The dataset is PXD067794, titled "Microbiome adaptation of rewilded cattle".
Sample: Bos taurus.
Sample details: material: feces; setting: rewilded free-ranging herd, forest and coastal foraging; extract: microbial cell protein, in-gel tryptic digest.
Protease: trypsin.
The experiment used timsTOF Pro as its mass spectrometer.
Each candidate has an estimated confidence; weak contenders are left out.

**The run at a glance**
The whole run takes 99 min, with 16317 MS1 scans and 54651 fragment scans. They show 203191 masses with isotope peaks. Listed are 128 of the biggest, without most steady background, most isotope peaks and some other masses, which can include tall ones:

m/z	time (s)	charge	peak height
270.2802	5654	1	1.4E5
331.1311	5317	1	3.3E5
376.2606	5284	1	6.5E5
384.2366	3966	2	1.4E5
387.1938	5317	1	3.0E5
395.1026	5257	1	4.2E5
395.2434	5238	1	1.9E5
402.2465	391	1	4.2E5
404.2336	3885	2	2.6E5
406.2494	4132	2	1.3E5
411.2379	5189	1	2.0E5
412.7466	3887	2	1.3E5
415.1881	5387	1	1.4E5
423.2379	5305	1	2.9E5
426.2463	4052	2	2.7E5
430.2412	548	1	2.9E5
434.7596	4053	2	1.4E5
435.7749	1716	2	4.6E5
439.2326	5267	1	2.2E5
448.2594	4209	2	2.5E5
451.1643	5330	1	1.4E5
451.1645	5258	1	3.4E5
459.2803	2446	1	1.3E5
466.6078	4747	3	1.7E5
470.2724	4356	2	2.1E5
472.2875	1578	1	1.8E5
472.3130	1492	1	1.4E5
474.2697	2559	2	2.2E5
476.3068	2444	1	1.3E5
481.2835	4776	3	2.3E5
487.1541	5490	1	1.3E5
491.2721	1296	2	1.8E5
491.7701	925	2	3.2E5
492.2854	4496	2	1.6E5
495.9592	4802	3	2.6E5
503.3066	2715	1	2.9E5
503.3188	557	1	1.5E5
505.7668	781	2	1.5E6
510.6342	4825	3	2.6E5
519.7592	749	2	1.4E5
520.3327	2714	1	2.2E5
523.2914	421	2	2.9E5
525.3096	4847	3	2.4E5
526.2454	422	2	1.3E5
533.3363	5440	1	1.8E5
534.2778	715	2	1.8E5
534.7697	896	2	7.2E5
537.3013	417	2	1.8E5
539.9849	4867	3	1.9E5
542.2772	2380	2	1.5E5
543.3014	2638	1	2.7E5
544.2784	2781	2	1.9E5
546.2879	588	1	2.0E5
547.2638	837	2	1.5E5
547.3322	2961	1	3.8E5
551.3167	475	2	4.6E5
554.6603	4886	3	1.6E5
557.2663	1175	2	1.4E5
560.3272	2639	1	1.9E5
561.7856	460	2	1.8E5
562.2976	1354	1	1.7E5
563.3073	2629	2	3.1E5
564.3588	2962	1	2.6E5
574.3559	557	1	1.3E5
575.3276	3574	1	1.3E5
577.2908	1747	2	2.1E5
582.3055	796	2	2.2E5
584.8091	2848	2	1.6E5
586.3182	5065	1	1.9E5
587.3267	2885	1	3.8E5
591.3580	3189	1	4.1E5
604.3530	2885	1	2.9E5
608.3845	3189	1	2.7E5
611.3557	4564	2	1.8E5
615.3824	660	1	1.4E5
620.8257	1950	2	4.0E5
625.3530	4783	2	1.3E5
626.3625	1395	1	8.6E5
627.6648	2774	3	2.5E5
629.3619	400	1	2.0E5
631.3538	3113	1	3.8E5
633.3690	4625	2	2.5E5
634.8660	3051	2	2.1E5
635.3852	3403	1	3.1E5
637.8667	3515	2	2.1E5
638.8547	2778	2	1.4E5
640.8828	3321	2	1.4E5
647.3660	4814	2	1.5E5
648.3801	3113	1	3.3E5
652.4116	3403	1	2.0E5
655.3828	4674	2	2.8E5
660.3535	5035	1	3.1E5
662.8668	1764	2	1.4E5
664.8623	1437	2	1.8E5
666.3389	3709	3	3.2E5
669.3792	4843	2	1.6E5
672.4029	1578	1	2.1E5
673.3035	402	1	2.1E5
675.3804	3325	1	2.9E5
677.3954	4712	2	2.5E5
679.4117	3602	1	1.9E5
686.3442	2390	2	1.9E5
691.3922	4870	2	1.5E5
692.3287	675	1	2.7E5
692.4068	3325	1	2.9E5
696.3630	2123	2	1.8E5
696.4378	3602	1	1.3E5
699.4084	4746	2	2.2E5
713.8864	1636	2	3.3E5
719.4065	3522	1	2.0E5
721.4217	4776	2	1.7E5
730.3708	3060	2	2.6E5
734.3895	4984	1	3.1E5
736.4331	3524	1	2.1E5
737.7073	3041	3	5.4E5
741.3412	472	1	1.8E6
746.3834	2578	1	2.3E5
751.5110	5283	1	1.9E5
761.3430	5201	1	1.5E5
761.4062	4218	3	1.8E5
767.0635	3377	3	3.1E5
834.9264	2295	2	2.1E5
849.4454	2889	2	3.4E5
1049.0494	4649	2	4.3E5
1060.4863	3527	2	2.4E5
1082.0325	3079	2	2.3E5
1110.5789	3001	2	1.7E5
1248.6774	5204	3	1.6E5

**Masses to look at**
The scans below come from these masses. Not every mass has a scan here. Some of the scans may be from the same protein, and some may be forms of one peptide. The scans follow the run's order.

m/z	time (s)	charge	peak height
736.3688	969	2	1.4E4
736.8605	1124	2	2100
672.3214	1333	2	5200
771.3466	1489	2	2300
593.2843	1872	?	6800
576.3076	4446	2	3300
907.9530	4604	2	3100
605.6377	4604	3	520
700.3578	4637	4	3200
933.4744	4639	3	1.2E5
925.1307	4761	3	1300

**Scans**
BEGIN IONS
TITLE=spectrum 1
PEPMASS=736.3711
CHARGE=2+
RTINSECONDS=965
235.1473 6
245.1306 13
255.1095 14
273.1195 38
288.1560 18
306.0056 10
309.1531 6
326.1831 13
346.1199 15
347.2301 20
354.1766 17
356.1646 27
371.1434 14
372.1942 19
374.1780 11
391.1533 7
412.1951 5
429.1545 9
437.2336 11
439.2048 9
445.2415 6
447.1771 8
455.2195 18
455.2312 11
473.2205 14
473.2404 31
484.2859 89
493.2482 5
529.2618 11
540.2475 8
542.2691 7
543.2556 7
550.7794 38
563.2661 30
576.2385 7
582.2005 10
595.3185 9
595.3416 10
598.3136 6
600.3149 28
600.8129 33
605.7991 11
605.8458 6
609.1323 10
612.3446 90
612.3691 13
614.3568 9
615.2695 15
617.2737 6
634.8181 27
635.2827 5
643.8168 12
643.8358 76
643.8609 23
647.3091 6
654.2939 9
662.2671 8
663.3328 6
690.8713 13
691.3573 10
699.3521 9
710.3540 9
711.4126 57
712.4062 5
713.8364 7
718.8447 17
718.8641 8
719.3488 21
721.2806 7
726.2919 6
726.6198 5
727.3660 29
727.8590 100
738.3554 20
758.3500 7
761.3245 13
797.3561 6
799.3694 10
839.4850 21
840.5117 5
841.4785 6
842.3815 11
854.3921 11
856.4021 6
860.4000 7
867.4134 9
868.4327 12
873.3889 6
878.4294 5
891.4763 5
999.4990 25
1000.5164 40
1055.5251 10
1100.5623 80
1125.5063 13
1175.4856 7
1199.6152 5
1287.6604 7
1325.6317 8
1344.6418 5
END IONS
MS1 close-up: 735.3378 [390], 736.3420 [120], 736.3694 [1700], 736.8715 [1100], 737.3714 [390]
Peak labels: 347.23 y(3) +LSK; 484.29 y(4) +H; 612.34 y(5) +Q; 711.41 y(6) +V; 839.49 y(7) +Q; 999.50 y(8) +C[Carbamidomethyl]; 1100.56 y(9) +T; 550.78 y(9)(2+); 1199.62 y(10) +V; 600.31 y(10)(2+); 643.84 y(11)(2+) +S; 273.12 b(3) +GQS; 372.19 b(4) +V; 473.24 b(5) +T; 761.32 b(7) +C[Carbamidomethyl]Q; 860.40 b(8) +V; 1125.51 b(10) +QH; 563.27 b(10)(2+); 1325.63 b(12) +LS; 595.32 y(5)-NH3; 542.27 y(9)-NH3(2+); 634.82 y(11)-H2O(2+); 699.35 y(12)-NH3(2+); 255.11 b(3)-H2O; 354.18 b(4)-H2O; 455.22 b(5)-H2O; 842.38 b(8)-H2O; 445.24 a(5); 727.37 prec-H2O(2+); 727.86 prec-NH3(2+); 288.16 internal SVT; 600.81 y(10)(2+) M+1
ID: GQSVTC[Carbamidomethyl]QVQHLSK (firm, 99%)
Protein: Ig-like domain-containing protein (A5D7Q2)

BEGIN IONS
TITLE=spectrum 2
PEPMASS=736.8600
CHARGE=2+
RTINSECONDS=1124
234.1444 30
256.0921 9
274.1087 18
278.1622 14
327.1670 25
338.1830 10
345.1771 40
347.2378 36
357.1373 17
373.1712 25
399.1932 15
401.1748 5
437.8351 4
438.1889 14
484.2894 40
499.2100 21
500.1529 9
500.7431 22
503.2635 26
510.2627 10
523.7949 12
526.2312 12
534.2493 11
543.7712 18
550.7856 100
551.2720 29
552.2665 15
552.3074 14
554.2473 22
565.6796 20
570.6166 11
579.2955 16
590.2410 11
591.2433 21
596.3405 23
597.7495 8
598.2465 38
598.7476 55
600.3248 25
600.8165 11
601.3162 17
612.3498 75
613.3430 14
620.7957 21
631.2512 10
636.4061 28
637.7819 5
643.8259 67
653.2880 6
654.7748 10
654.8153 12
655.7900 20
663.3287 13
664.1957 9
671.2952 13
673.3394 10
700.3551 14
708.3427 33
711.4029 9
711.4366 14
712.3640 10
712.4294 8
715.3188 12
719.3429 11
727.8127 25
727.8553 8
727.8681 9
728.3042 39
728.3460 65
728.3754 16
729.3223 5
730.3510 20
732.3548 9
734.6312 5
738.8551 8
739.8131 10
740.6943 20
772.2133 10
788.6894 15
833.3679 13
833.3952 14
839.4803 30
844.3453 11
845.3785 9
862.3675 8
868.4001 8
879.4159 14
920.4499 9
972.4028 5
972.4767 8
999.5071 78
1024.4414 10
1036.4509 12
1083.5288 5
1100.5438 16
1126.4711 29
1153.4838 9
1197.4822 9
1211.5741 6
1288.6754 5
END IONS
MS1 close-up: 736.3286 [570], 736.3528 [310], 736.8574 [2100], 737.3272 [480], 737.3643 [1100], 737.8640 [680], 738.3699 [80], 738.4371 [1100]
Relative to scan 1, this peptide measures about 0.98 Da heavier. Recurring here: scan 1's y(5), y(6), y(7), y(8), y(9), y(9)(2+), y(10)(2+) and y(11)(2+). Moved by the same mass: that scan's b(4) to 373.17.
Peak labels: 234.14 y(2) +SK; 484.29 y(4) +HL; 612.35 y(5) +Q; 711.40 y(6) +V; 839.48 y(7) +Q; 999.51 y(8) +C[Carbamidomethyl]; 1100.54 y(9) +T; 550.79 y(9)(2+); 600.32 y(10)(2+) +V; 643.83 y(11)(2+) +S; 708.34 y(12)(2+) +Q[Deamidated]; 274.11 b(3) +GQ[Deamidated]S; 373.17 b(4) +V; 1083.53 y(9)-NH3; 256.09 b(3)-H2O; 844.35 b(8)-NH3; 972.40 b(9)-NH3; 654.82 b(12)-H2O(2+); 345.18 a(4); 727.86 prec-H2O(2+); 728.35 prec-NH3(2+); 338.18 internal HLS
ID: GQ[Deamidated]SVTC[Carbamidomethyl]QVQHLSK (firm, 99%)
Protein: Ig-like domain-containing protein (A5D7Q2)

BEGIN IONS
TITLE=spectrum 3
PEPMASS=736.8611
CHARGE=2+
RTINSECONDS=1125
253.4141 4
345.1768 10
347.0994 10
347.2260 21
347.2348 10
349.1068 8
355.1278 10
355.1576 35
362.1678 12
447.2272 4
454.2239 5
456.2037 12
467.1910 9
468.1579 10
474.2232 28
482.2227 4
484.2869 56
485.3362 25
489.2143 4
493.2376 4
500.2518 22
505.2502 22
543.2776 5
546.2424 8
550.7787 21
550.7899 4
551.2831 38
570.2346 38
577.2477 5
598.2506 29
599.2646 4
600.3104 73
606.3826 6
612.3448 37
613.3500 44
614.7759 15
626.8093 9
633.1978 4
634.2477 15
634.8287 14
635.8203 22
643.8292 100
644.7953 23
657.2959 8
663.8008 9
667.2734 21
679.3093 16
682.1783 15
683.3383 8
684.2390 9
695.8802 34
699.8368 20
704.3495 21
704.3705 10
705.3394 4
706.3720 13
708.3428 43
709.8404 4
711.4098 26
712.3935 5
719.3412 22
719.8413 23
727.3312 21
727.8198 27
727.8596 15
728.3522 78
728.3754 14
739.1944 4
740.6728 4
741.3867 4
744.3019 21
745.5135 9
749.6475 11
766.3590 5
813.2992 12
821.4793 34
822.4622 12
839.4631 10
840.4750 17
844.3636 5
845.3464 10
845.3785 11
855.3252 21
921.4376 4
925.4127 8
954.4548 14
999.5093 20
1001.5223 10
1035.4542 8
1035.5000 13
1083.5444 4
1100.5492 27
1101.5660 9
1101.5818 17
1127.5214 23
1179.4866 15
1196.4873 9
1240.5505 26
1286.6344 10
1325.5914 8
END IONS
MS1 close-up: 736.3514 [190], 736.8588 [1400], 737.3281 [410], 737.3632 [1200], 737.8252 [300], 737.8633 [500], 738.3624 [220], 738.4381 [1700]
Same precursor as scan 2 and at about the same time. Recurring here: scan 2's y(6), y(7), y(8), y(9), y(9)(2+), y(10)(2+), y(11)(2+) and y(12)(2+).
Peak labels: 347.23 y(3) +LSK; 484.29 y(4) +H; 612.34 y(5) +Q; 711.41 y(6) +V; 839.46 y(7) +Q; 999.51 y(8) +C[Carbamidomethyl]; 500.25 y(8)(2+); 1100.55 y(9) +T; 550.78 y(9)(2+); 600.31 y(10)(2+) +V; 1286.63 y(11) +S; 643.83 y(11)(2+); 708.34 y(12)(2+) +Q[Deamidated]; 474.22 b(5); 634.25 b(6) +C[Carbamidomethyl]; 663.80 b(12)(2+); 634.83 y(11)-H2O(2+); 699.84 y(12)-NH3(2+); 355.16 b(4)-H2O; 456.20 b(5)-H2O; 744.30 b(7)-H2O; 844.36 b(8)-NH3; 727.86 prec-H2O(2+); 728.35 prec-NH3(2+)
ID: GQ[Deamidated]SVTC[Carbamidomethyl]QVQHLSK (firm, 99%)
Protein: Ig-like domain-containing protein (A5D7Q2)

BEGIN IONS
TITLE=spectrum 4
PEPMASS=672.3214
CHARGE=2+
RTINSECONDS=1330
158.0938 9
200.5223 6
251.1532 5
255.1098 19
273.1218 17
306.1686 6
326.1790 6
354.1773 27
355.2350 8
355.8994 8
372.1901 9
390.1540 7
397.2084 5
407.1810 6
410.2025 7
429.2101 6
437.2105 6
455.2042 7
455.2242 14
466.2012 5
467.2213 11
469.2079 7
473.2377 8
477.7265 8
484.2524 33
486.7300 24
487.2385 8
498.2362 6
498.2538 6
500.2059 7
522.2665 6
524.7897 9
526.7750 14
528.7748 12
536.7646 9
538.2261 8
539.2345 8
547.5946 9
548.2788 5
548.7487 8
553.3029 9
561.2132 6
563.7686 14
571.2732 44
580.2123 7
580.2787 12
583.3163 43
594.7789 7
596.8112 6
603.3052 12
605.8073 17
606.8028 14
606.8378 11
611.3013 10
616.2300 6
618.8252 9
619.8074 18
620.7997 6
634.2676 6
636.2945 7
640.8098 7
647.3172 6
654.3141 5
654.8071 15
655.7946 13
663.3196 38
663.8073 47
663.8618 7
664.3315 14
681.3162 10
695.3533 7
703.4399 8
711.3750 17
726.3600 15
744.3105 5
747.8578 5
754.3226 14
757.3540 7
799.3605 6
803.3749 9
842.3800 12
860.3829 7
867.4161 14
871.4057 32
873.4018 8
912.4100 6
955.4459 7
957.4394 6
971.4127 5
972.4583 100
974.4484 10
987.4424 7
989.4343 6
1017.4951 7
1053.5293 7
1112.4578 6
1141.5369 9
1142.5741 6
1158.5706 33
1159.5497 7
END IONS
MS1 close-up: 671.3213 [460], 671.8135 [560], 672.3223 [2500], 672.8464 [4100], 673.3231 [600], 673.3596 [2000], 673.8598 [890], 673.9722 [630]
Compared with scan 1, the neutral mass is about 128.10 Da lighter. Shared peaks include scan 1's b(3), b(4), b(5) and b(8). Shifted by that mass: that scan's y(5) to 484.25 (y(4) here), y(6) to 583.32 (y(5) here), y(7) to 711.38 (y(6) here), y(8) to 871.41 (y(7) here), y(9) to 972.46 (y(8) here).
Peak labels: 484.25 y(4); 583.32 y(5) +V; 711.38 y(6) +Q; 871.41 y(7) +C[Carbamidomethyl]; 972.46 y(8) +T; 486.73 y(8)(2+); 1158.57 y(10) +SV; 273.12 b(3) +GQS; 372.19 b(4) +V; 473.24 b(5) +T; 860.38 b(8) +C[Carbamidomethyl]QV; 619.81 b(11)(2+) +QHL; 467.22 y(4)-NH3; 955.45 y(8)-NH3; 477.73 y(8)-H2O(2+); 1053.53 y(9)-H2O; 1141.54 y(10)-NH3; 571.27 y(10)-NH3(2+); 255.11 b(3)-H2O; 354.18 b(4)-H2O; 455.22 b(5)-H2O; 616.23 b(6)-NH3; 744.31 b(7)-NH3; 842.38 b(8)-H2O; 971.41 b(9)-NH3; 158.09 a(2); 663.32 prec-H2O(2+); 663.81 prec-NH3(2+); 251.15 internal HL
ID: GQSVTC[Carbamidomethyl]QVQHLS (firm, 99%)
Protein: Ig-like domain-containing protein (A5D7Q2)

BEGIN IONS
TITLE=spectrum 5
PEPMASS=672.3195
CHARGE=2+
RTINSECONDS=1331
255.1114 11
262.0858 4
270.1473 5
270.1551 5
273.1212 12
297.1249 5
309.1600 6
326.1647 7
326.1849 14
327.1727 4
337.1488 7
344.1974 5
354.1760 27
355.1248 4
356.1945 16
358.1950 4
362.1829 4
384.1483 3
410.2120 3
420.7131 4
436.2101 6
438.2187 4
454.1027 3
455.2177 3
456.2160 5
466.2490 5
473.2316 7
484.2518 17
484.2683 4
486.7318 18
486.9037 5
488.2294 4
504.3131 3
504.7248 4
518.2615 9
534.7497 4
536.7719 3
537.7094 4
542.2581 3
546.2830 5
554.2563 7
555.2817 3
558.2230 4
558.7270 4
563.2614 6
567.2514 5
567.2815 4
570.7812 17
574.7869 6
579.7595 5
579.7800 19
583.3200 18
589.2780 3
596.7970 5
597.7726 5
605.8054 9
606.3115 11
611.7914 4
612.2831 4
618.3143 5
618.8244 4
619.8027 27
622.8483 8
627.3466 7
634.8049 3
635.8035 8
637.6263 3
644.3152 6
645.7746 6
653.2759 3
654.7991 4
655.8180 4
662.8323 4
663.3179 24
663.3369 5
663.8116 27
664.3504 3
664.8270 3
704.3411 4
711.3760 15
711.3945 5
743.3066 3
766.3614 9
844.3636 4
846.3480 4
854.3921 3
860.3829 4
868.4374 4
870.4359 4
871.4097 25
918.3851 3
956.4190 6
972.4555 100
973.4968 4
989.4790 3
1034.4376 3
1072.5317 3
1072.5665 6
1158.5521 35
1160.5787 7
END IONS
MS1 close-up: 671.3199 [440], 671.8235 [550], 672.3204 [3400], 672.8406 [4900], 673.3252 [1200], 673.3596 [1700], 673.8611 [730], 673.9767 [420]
The same precursor as scan 4 and at about the same time. The peaks in common include scan 4's b(11)(2+), y(4), y(5), y(6), y(7), y(8), y(8)(2+) and y(10).
Peak labels: 356.19 y(3) +HLS; 484.25 y(4) +Q; 583.32 y(5) +V; 711.38 y(6) +Q; 871.41 y(7) +C[Carbamidomethyl]; 436.21 y(7)(2+); 972.46 y(8) +T; 486.73 y(8)(2+); 1158.55 y(10) +SV; 579.78 y(10)(2+); 273.12 b(3) +GQS; 473.23 b(5) +VT; 860.38 b(8) +C[Carbamidomethyl]QV; 563.26 b(10)(2+) +QH; 619.80 b(11)(2+) +L; 466.25 y(4)-H2O; 854.39 y(7)-NH3; 570.78 y(10)-H2O(2+); 634.80 y(11)-H2O(2+); 255.11 b(3)-H2O; 354.18 b(4)-H2O; 455.22 b(5)-H2O; 456.22 b(5)-NH3; 743.31 b(7)-H2O; 554.26 b(10)-H2O(2+); 663.32 prec-H2O(2+); 663.81 prec-NH3(2+); 262.09 internal TC[Carbamidomethyl]
ID: GQSVTC[Carbamidomethyl]QVQHLS (firm, 99%)
Protein: Ig-like domain-containing protein (A5D7Q2)

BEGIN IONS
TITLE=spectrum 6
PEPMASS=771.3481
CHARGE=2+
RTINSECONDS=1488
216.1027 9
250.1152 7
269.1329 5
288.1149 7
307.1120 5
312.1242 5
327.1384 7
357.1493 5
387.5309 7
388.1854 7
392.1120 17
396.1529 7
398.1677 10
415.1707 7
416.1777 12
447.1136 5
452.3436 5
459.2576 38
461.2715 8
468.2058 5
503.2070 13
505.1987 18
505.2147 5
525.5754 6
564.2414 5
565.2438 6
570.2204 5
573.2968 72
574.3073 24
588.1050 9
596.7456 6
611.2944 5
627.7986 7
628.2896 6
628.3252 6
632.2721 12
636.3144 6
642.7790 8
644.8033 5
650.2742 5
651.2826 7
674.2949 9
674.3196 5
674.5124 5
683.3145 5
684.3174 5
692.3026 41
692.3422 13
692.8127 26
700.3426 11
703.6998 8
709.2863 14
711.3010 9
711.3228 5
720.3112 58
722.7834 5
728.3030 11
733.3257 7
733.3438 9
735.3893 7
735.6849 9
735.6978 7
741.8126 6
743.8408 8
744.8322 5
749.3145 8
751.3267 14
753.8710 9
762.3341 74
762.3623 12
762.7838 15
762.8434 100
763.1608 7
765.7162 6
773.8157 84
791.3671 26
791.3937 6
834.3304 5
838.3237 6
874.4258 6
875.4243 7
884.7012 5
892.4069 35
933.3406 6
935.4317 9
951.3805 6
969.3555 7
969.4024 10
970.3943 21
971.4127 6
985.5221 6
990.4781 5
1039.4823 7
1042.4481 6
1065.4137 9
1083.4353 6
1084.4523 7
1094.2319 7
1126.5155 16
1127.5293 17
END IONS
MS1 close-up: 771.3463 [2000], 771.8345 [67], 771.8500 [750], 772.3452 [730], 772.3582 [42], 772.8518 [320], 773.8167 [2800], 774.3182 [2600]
Peak labels: 459.26 y(5); 573.30 y(6) +N; 791.37 y(7) +W[Dioxidation]; 892.41 y(8) +T; 1039.48 y(9) +F; 1126.52 y(10) +S; 627.80 y(12)(2+) +GA; 692.30 y(13)(2+) +E; 288.11 b(3) +SAE; 416.18 b(5) +GA; 503.21 b(6) +S; 650.27 b(7) +F; 751.33 b(8) +T; 969.40 b(9) +W[Dioxidation]; 1083.44 b(10) +N; 683.31 y(13)-H2O(2+); 398.17 b(5)-H2O; 632.27 b(7)-H2O; 733.33 b(8)-H2O; 951.38 b(9)-H2O; 1065.41 b(10)-H2O; 762.33 prec-H2O(2+); 762.84 prec-NH3(2+)
ID: SAEGASFTW[Dioxidation]NPTGGK (good, 90%)
Protein: Ig-like domain-containing protein (A5D7Q2)

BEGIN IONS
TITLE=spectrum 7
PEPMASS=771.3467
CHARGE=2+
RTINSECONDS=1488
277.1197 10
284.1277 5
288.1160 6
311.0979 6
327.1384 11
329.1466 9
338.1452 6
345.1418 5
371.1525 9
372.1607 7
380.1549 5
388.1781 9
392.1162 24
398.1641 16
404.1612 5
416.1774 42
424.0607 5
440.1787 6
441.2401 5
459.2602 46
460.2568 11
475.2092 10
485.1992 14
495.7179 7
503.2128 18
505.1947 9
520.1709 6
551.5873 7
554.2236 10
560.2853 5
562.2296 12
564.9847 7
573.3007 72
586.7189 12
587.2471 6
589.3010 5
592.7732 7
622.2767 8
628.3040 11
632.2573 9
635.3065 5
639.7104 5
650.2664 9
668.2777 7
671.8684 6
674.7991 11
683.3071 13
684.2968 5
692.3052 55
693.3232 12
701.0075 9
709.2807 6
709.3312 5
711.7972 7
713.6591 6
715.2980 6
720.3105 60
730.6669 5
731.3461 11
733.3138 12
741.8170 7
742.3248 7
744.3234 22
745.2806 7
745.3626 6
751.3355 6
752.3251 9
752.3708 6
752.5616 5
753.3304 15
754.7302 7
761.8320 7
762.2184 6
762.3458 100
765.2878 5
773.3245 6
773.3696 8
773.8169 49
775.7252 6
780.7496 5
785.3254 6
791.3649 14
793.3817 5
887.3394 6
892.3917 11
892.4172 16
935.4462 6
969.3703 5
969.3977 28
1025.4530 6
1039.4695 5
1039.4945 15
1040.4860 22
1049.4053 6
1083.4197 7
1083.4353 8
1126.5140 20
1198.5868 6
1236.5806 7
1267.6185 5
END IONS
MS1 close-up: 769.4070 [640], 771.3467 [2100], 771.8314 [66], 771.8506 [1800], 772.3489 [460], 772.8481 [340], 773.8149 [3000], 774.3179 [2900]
Same precursor as scan 6 and at about the same time. Shared peaks include scan 6's b(10), y(5), y(6), y(7), y(8), y(9), y(10) and y(13)(2+).
Peak labels: 459.26 y(5); 573.30 y(6) +N; 791.36 y(7) +W[Dioxidation]; 892.42 y(8) +T; 1039.49 y(9) +F; 1126.51 y(10) +S; 692.31 y(13)(2+) +EGA; 288.12 b(3) +SAE; 345.14 b(4) +G; 416.18 b(5) +A; 503.21 b(6) +S; 650.27 b(7) +F; 751.34 b(8) +T; 969.40 b(9) +W[Dioxidation]; 1083.44 b(10) +N; 441.24 y(5)-H2O; 773.37 y(7)-H2O; 1236.58 y(12)-H2O; 683.31 y(13)-H2O(2+); 398.16 b(5)-H2O; 485.20 b(6)-H2O; 632.26 b(7)-H2O; 733.31 b(8)-H2O; 762.35 prec-H2O(2+); 329.15 internal AEGA; 554.22 internal SFTW[Dioxidation]
ID: SAEGASFTW[Dioxidation]NPTGGK (good, 90%)
Protein: Ig-like domain-containing protein (A5D7Q2)

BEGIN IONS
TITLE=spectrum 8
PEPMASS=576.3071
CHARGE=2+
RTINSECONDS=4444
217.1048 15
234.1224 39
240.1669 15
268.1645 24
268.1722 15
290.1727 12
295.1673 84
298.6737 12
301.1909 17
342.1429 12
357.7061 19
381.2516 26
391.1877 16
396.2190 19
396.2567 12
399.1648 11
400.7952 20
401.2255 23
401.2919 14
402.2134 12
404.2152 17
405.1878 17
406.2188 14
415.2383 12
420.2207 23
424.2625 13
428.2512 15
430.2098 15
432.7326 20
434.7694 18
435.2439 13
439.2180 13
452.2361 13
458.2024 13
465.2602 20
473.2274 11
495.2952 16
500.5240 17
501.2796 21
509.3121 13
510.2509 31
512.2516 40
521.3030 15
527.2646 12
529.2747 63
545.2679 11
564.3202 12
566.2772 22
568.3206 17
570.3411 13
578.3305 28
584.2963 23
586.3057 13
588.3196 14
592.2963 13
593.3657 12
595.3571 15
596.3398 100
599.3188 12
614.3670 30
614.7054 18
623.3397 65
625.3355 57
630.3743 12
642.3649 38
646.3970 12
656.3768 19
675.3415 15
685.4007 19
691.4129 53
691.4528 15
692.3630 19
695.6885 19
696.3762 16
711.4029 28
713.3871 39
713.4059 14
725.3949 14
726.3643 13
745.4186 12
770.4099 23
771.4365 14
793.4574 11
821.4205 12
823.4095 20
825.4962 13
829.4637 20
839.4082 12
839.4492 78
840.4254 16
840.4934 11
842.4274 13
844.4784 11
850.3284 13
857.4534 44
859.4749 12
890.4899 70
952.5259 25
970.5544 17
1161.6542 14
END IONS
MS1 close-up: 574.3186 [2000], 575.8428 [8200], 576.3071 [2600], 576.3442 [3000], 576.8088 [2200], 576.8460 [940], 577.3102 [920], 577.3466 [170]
Peak labels: 295.17 y(2) +LY; 439.22 y(4) +GS; 510.25 y(5) +A; 623.34 y(6) +L; 793.46 y(8) +AV; 890.49 y(9) +P; 430.21 b(4); 529.27 b(5) +V; 642.36 b(6) +L; 713.41 b(7) +A; 770.41 b(8) +G; 857.45 b(9) +S; 970.55 b(10) +L; 342.14 b(3)-NH3; 512.25 b(5)-NH3; 625.34 b(6)-NH3; 696.38 b(7)-NH3; 839.45 b(9)-H2O; 840.43 b(9)-NH3; 952.53 b(10)-H2O; 234.12 a(2); 402.21 a(4); 501.28 a(5); 614.37 a(6); 685.40 a(7); 829.46 a(9); 268.16 internal PAV; 381.25 internal PAVL; 415.24 internal FPAV; 509.31 internal PAVLAG
ID: NFPAVLAGSLY (firm, 99%)
Protein: Ig-like domain-containing protein (A5D7Q2)

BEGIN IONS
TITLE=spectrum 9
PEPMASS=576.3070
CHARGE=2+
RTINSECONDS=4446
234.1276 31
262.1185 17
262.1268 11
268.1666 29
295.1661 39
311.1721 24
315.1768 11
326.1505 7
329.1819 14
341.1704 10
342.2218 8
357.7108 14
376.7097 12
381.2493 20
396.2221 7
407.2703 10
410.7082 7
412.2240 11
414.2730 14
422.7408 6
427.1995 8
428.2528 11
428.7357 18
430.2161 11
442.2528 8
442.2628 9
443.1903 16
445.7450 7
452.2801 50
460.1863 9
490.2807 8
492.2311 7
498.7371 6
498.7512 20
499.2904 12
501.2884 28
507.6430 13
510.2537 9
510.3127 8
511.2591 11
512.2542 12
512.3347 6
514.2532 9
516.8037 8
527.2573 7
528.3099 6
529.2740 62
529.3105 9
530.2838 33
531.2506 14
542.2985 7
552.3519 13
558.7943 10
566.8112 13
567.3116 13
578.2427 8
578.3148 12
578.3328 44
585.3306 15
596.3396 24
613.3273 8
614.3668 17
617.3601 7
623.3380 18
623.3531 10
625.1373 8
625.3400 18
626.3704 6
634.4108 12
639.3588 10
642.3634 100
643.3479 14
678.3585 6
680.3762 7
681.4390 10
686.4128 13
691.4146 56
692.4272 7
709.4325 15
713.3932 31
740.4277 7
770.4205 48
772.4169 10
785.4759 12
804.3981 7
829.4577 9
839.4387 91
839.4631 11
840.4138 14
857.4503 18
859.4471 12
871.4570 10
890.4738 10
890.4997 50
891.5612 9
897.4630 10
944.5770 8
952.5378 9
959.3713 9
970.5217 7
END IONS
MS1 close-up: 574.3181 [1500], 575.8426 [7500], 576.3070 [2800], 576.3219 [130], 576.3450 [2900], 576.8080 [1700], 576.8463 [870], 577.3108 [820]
Same precursor as scan 8 and at about the same time. The peaks in common include that scan's b(6), b(7), b(8), b(9), y(2), y(5), y(6) and y(9).
Peak labels: 295.17 y(2) +LY; 510.25 y(5) +AGS; 623.34 y(6) +L; 890.50 y(9) +PAV; 262.12 b(2) +NF; 430.22 b(4) +PA; 529.27 b(5) +V; 642.36 b(6) +L; 713.39 b(7) +A; 770.42 b(8) +G; 857.45 b(9) +S; 970.52 b(10) +L; 511.26 b(5)-H2O; 512.25 b(5)-NH3; 625.34 b(6)-NH3; 839.44 b(9)-H2O; 840.41 b(9)-NH3; 952.54 b(10)-H2O; 234.13 a(2); 614.37 a(6); 829.46 a(9); 567.31 prec-H2O(2+); 268.17 internal PAV; 329.18 internal LAGS; 381.25 internal PAVL
ID: NFPAVLAGSLY (firm, 99%)
Protein: Ig-like domain-containing protein (A5D7Q2)

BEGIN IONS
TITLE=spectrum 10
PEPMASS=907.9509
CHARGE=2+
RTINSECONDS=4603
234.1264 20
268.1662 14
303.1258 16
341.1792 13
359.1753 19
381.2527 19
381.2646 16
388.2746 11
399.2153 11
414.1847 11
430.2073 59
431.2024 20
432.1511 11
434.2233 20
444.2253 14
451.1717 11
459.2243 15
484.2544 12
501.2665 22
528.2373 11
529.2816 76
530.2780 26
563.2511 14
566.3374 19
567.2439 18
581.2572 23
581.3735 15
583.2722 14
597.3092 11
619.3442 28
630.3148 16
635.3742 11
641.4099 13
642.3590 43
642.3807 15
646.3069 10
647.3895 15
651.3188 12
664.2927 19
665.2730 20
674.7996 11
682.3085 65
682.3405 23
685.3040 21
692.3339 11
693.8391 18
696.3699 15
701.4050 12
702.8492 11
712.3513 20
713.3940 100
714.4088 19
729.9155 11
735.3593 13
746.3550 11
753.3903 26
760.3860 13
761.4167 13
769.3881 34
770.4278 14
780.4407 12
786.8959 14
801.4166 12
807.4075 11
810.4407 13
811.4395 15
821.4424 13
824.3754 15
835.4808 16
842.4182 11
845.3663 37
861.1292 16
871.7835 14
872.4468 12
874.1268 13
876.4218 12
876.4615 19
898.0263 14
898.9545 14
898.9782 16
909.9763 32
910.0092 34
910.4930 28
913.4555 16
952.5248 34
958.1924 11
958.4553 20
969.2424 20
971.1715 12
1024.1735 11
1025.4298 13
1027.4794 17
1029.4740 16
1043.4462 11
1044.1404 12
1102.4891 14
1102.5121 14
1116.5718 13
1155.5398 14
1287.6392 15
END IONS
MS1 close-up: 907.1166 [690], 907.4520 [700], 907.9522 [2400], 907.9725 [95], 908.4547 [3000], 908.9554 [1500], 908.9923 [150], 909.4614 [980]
Compared with scan 8, this peptide measures about 663.29 Da heavier. Recurring here: scan 8's b(4), b(5), b(6), b(7) and b(8). Shifted by that mass: scan 8's y(2) to 958.46 (y(8) here), y(4) to 1102.51 (y(10) here).
Peak labels: 434.22 y(4); 581.26 y(5) +M[Oxidation]; 682.31 y(6) +T; 845.37 y(7) +Y; 958.46 y(8) +L; 1102.51 y(10) +GS; 359.18 b(3) +NFP; 430.21 b(4) +A; 529.28 b(5) +V; 642.36 b(6) +L; 713.39 b(7) +A; 770.43 b(8) +G; 563.25 y(5)-H2O; 664.29 y(6)-H2O; 665.27 y(6)-NH3; 1027.48 y(9)-H2O; 1155.54 y(11)-H2O; 696.37 b(7)-NH3; 753.39 b(8)-NH3; 952.52 b(10)-H2O; 1116.57 b(11)-NH3; 234.13 a(2); 898.95 prec-H2O(2+); 268.17 internal PAV
ID: NFPAVLAGSLYTM[Oxidation]SSQL (firm, 99%)
Protein: Ig-like domain-containing protein (A5D7Q2)

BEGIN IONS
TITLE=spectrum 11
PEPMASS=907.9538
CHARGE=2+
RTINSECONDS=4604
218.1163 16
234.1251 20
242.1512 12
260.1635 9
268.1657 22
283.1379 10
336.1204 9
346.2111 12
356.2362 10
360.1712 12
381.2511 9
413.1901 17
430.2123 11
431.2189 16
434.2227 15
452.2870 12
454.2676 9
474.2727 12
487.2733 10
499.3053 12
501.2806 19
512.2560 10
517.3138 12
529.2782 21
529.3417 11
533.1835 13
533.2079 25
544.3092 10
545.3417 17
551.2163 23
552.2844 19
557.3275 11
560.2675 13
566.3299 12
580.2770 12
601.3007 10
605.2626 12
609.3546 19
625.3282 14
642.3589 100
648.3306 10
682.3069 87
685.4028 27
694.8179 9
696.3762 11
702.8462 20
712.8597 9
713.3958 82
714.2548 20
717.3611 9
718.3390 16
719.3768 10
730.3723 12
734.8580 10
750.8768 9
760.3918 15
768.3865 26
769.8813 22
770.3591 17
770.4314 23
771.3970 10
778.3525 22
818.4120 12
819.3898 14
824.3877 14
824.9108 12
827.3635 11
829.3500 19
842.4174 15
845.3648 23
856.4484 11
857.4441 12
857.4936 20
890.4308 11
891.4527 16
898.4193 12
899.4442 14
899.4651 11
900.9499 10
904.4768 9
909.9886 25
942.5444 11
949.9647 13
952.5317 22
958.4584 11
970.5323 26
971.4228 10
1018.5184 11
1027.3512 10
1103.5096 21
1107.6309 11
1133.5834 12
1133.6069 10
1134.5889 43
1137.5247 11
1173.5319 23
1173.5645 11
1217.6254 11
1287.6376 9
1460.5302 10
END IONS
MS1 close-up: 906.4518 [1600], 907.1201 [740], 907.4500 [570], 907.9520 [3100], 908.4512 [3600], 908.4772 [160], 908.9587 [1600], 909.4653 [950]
Same precursor as scan 10 and at about the same time. Recurring here: scan 10's b(5), b(6), b(7), b(8), y(4), y(6), y(7) and y(8).
Peak labels: 260.16 y(2) +QL; 434.22 y(4) +SS; 682.31 y(6) +TM[Oxidation]; 845.36 y(7) +Y; 958.46 y(8) +L; 1173.53 y(11) +AGS; 430.21 b(4); 529.28 b(5) +V; 642.36 b(6) +L; 713.40 b(7) +A; 770.43 b(8) +G; 857.44 b(9) +S; 970.53 b(10) +L; 1133.61 b(11) +Y; 242.15 y(2)-H2O; 827.36 y(7)-H2O; 413.19 b(4)-NH3; 512.26 b(5)-NH3; 625.33 b(6)-NH3; 696.38 b(7)-NH3; 952.53 b(10)-H2O; 1217.63 b(12)-NH3; 234.13 a(2); 501.28 a(5); 685.40 a(7); 942.54 a(10); 899.44 prec-NH3(2+); 268.17 internal PAV; 336.12 internal TM[Oxidation]S; 381.25 internal PAVL; 452.29 internal PAVLA
ID: NFPAVLAGSLYTM[Oxidation]SSQL (firm, 99%)
Protein: Ig-like domain-containing protein (A5D7Q2)

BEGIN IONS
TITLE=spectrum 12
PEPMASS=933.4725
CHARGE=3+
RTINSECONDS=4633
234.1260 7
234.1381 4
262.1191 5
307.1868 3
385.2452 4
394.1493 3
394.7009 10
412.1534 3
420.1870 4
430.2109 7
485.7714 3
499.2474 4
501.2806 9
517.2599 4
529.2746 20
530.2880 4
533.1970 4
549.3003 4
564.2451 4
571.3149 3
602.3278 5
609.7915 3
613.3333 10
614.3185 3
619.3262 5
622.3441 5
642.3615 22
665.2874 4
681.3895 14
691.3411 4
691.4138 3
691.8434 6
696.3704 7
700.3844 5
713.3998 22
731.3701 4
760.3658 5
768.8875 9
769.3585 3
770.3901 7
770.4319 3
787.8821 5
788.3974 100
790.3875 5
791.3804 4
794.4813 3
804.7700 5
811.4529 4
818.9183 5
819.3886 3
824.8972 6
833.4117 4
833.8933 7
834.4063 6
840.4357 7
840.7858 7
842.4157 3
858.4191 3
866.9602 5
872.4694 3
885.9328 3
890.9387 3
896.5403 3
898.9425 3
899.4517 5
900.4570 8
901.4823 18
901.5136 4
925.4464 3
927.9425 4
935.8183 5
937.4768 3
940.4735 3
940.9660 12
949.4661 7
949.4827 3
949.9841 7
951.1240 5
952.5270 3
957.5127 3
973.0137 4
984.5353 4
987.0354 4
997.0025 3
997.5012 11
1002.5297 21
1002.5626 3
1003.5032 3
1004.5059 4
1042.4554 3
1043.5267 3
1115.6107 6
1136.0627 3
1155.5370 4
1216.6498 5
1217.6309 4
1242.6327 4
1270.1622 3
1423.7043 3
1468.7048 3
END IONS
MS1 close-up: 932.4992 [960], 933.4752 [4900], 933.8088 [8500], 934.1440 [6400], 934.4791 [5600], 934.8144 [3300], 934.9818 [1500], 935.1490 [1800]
Relative to scan 11, this peptide measures about 983.50 Da heavier. Shared peaks include scan 11's b(4), b(5), b(6), b(7) and b(8).
Peak labels: 420.19 y(3) +C[Carbamidomethyl]P[Oxidation]K; 691.34 y(6) +ASL; 788.40 y(7) +P; 394.70 y(7)(2+); 901.48 y(8) +L; 1002.53 y(9) +T; 1115.61 y(10) +L; 622.34 y(11)(2+) +Q; 833.41 y(15)(2+); 1043.53 y(19)(2+); 262.12 b(2) +NF; 430.21 b(4) +PA; 529.27 b(5) +V; 642.36 b(6) +L; 713.40 b(7) +A; 770.43 b(8) +G; 1468.70 b(14); 770.39 y(7)-H2O; 984.54 y(9)-H2O; 549.30 y(10)-H2O(2+); 613.33 y(11)-H2O(2+); 824.90 y(15)-NH3(2+); 696.37 b(7)-NH3; 840.44 b(9)-NH3; 952.53 b(10)-H2O; 1216.65 b(12)-H2O; 1217.63 b(12)-NH3; 234.13 a(2); 501.28 a(5); 412.15 internal YTM[Oxidation]
ID: NFPAVLAGSLYTM[Oxidation]SSQLTLPASLC[Carbamidomethyl]P[Oxidation]K (fair, 70%)
Protein: Ig-like domain-containing protein (A5D7Q2), if the peptide is right

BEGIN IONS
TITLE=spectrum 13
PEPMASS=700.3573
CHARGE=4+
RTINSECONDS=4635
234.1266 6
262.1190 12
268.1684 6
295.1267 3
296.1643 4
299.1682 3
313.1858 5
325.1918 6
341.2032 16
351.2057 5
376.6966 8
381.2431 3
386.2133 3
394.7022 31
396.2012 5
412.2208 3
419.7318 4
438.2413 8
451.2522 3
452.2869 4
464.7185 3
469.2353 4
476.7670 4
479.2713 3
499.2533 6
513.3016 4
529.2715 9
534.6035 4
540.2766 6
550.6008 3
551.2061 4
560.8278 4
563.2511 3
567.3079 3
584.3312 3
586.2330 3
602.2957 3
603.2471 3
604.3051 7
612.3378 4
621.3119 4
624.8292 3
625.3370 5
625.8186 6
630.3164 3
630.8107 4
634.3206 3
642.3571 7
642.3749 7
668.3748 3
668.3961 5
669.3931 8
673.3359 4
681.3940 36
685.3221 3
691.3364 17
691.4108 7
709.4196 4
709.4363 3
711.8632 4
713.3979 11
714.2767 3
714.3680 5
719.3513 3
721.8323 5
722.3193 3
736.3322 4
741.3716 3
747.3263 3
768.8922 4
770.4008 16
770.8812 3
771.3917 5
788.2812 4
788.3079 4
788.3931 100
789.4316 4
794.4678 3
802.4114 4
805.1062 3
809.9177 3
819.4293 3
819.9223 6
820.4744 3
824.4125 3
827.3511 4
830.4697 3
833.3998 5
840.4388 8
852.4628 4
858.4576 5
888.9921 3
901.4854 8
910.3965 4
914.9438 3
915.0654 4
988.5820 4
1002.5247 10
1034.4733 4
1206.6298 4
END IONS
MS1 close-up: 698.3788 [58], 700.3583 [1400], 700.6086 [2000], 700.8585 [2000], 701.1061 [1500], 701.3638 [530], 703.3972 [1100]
Peak labels: no ion series assigned
ID: unassigned

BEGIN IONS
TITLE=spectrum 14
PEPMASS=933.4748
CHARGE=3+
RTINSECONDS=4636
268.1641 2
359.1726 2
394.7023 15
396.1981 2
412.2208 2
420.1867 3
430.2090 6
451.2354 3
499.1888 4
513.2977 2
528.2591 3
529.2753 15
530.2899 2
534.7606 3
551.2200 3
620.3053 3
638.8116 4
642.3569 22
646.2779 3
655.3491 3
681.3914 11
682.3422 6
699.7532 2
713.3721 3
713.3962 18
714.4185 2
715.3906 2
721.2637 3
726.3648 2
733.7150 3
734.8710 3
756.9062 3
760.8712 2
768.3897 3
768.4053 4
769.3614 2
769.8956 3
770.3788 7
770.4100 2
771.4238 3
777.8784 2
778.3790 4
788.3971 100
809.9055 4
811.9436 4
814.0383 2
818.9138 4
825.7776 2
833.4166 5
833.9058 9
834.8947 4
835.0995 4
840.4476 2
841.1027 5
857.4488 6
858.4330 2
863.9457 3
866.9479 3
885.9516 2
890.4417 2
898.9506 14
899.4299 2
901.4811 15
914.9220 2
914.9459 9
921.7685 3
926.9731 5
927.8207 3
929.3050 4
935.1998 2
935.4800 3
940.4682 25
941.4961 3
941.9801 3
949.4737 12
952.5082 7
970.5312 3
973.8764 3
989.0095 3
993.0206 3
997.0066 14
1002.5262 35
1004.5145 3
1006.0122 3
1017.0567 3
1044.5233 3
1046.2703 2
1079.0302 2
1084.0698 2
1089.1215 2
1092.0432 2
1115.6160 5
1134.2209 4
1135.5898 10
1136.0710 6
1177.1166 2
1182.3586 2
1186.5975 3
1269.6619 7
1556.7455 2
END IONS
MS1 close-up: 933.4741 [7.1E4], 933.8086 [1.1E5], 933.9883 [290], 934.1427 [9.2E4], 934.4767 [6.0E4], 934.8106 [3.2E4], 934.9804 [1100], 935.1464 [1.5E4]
Against scan 11, the neutral mass is about 983.51 Da heavier. The peaks in common include scan 11's b(4), b(5), b(6), b(7), b(9) and b(10).
Peak labels: 420.19 y(3) +C[Carbamidomethyl]P[Oxidation]K; 620.31 y(5) +SL; 788.40 y(7) +PA; 394.70 y(7)(2+); 901.48 y(8) +L; 451.24 y(8)(2+); 1002.53 y(9) +T; 1115.62 y(10) +L; 833.42 y(15)(2+); 914.95 y(16)(2+) +Y; 1079.03 y(20)(2+); 1135.59 y(21)(2+) +L; 359.17 b(3) +NFP; 430.21 b(4) +A; 529.28 b(5) +V; 642.36 b(6) +L; 713.40 b(7) +A; 770.41 b(8) +G; 857.45 b(9) +S; 970.53 b(10) +L; 770.38 y(7)-H2O; 1006.01 y(18)-H2O(2+); 952.51 b(10)-H2O; 268.16 internal PAV
ID: NFPAVLAGSLYTM[Oxidation]SSQLTLPASLC[Carbamidomethyl]P[Oxidation]K (tentative, 60%)
Protein: Ig-like domain-containing protein (A5D7Q2), if the peptide is right

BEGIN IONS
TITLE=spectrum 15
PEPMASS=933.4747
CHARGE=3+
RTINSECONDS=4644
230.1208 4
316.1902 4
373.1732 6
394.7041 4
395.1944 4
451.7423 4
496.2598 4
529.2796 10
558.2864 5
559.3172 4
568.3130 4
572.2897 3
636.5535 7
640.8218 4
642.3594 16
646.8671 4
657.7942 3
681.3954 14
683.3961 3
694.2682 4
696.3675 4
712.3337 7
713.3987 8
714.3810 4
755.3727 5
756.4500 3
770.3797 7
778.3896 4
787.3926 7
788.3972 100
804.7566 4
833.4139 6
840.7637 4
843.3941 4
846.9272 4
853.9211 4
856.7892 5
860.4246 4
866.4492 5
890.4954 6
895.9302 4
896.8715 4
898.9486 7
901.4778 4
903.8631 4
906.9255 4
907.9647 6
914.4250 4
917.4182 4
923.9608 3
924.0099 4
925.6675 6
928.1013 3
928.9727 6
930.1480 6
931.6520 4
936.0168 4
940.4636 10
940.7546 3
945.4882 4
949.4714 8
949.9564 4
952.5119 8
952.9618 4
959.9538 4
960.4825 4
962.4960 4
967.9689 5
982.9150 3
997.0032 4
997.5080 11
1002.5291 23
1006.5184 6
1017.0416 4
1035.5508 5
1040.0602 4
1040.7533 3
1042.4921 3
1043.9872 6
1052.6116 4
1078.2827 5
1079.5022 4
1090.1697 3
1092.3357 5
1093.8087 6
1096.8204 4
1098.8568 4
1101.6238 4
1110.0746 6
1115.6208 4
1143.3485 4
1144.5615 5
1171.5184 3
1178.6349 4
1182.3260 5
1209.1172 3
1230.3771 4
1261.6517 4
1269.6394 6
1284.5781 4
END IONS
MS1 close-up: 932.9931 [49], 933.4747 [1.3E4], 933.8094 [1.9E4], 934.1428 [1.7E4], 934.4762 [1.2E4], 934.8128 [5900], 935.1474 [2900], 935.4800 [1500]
Peak labels: no ion series assigned
ID: no reliable match

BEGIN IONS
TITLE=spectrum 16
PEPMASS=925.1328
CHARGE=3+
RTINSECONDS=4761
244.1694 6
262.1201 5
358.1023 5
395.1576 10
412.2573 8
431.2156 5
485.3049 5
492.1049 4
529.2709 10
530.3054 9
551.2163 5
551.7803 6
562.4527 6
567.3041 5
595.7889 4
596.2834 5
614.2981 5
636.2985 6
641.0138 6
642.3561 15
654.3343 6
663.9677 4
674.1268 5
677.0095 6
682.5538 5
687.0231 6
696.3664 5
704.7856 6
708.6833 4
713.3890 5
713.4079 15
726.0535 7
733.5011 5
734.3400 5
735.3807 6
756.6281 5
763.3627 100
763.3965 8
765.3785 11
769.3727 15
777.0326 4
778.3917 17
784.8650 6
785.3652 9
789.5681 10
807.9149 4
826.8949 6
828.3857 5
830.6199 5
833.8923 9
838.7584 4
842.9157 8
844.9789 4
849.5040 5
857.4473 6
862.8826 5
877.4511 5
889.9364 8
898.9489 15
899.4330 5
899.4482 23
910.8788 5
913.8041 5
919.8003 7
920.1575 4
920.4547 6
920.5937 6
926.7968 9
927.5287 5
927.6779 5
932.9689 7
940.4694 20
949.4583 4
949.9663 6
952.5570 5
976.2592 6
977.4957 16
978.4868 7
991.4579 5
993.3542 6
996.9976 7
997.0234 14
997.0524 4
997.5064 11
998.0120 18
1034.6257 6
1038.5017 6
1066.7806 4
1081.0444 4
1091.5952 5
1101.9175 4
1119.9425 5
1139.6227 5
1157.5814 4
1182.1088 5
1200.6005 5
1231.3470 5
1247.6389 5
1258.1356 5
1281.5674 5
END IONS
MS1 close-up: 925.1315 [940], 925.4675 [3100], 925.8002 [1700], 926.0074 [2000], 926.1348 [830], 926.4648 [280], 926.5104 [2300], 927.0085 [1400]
Peak labels: 244.17 y(2) +PK; 395.16 y(3) +C[Trioxidation]; 763.36 y(7); 977.50 y(9) +TL; 262.12 b(2) +NF; 529.27 b(5) +PAV; 642.36 b(6) +L; 713.39 b(7) +A; 857.45 b(9) +GS; 949.97 y(17)-H2O(2+); 1247.64 y(24)-H2O(2+); 696.37 b(7)-NH3
ID: NFPAVLAGSLYTM[Oxidation]SSQLTLPASLC[Trioxidation]PK (speculative, 25%)
Protein: Ig-like domain-containing protein (A5D7Q2), if the peptide is right

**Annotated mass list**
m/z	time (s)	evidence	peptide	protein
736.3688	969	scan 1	GQSVTC[Carbamidomethyl]QVQHLSK	Ig-like domain-containing protein (A5D7Q2)
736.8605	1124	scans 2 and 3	GQ[Deamidated]SVTC[Carbamidomethyl]QVQHLSK	Ig-like domain-containing protein (A5D7Q2)
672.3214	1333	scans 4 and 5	GQSVTC[Carbamidomethyl]QVQHLS	Ig-like domain-containing protein (A5D7Q2)
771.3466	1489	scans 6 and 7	SAEGASFTW[Dioxidation]NPTGGK	Ig-like domain-containing protein (A5D7Q2)
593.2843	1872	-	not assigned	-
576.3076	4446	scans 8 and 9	NFPAVLAGSLY	Ig-like domain-containing protein (A5D7Q2)
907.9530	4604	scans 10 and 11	NFPAVLAGSLYTM[Oxidation]SSQL	Ig-like domain-containing protein (A5D7Q2)
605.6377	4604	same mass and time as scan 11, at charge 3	NFPAVLAGSLYTM[Oxidation]SSQL	Ig-like domain-containing protein (A5D7Q2)
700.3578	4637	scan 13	not assigned	-
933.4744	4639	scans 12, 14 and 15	NFPAVLAGSLYTM[Oxidation]SSQLTLPASLC[Carbamidomethyl]P[Oxidation]K (uncertain)	Ig-like domain-containing protein (A5D7Q2), if the peptide is right
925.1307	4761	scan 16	NFPAVLAGSLYTM[Oxidation]SSQLTLPASLC[Trioxidation]PK (only a guess)	Ig-like domain-containing protein (A5D7Q2), if the peptide is right

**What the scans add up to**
- Scans 1, 2, 3, 4, 5, 6, 7, 8, 9, 10 and 11: 5 peptides of Ig-like domain-containing protein (A5D7Q2). These scans cover residues 196-212, 222-234 and 287-301 of its 487 residues. Scans 12, 14 and 16 may belong here too.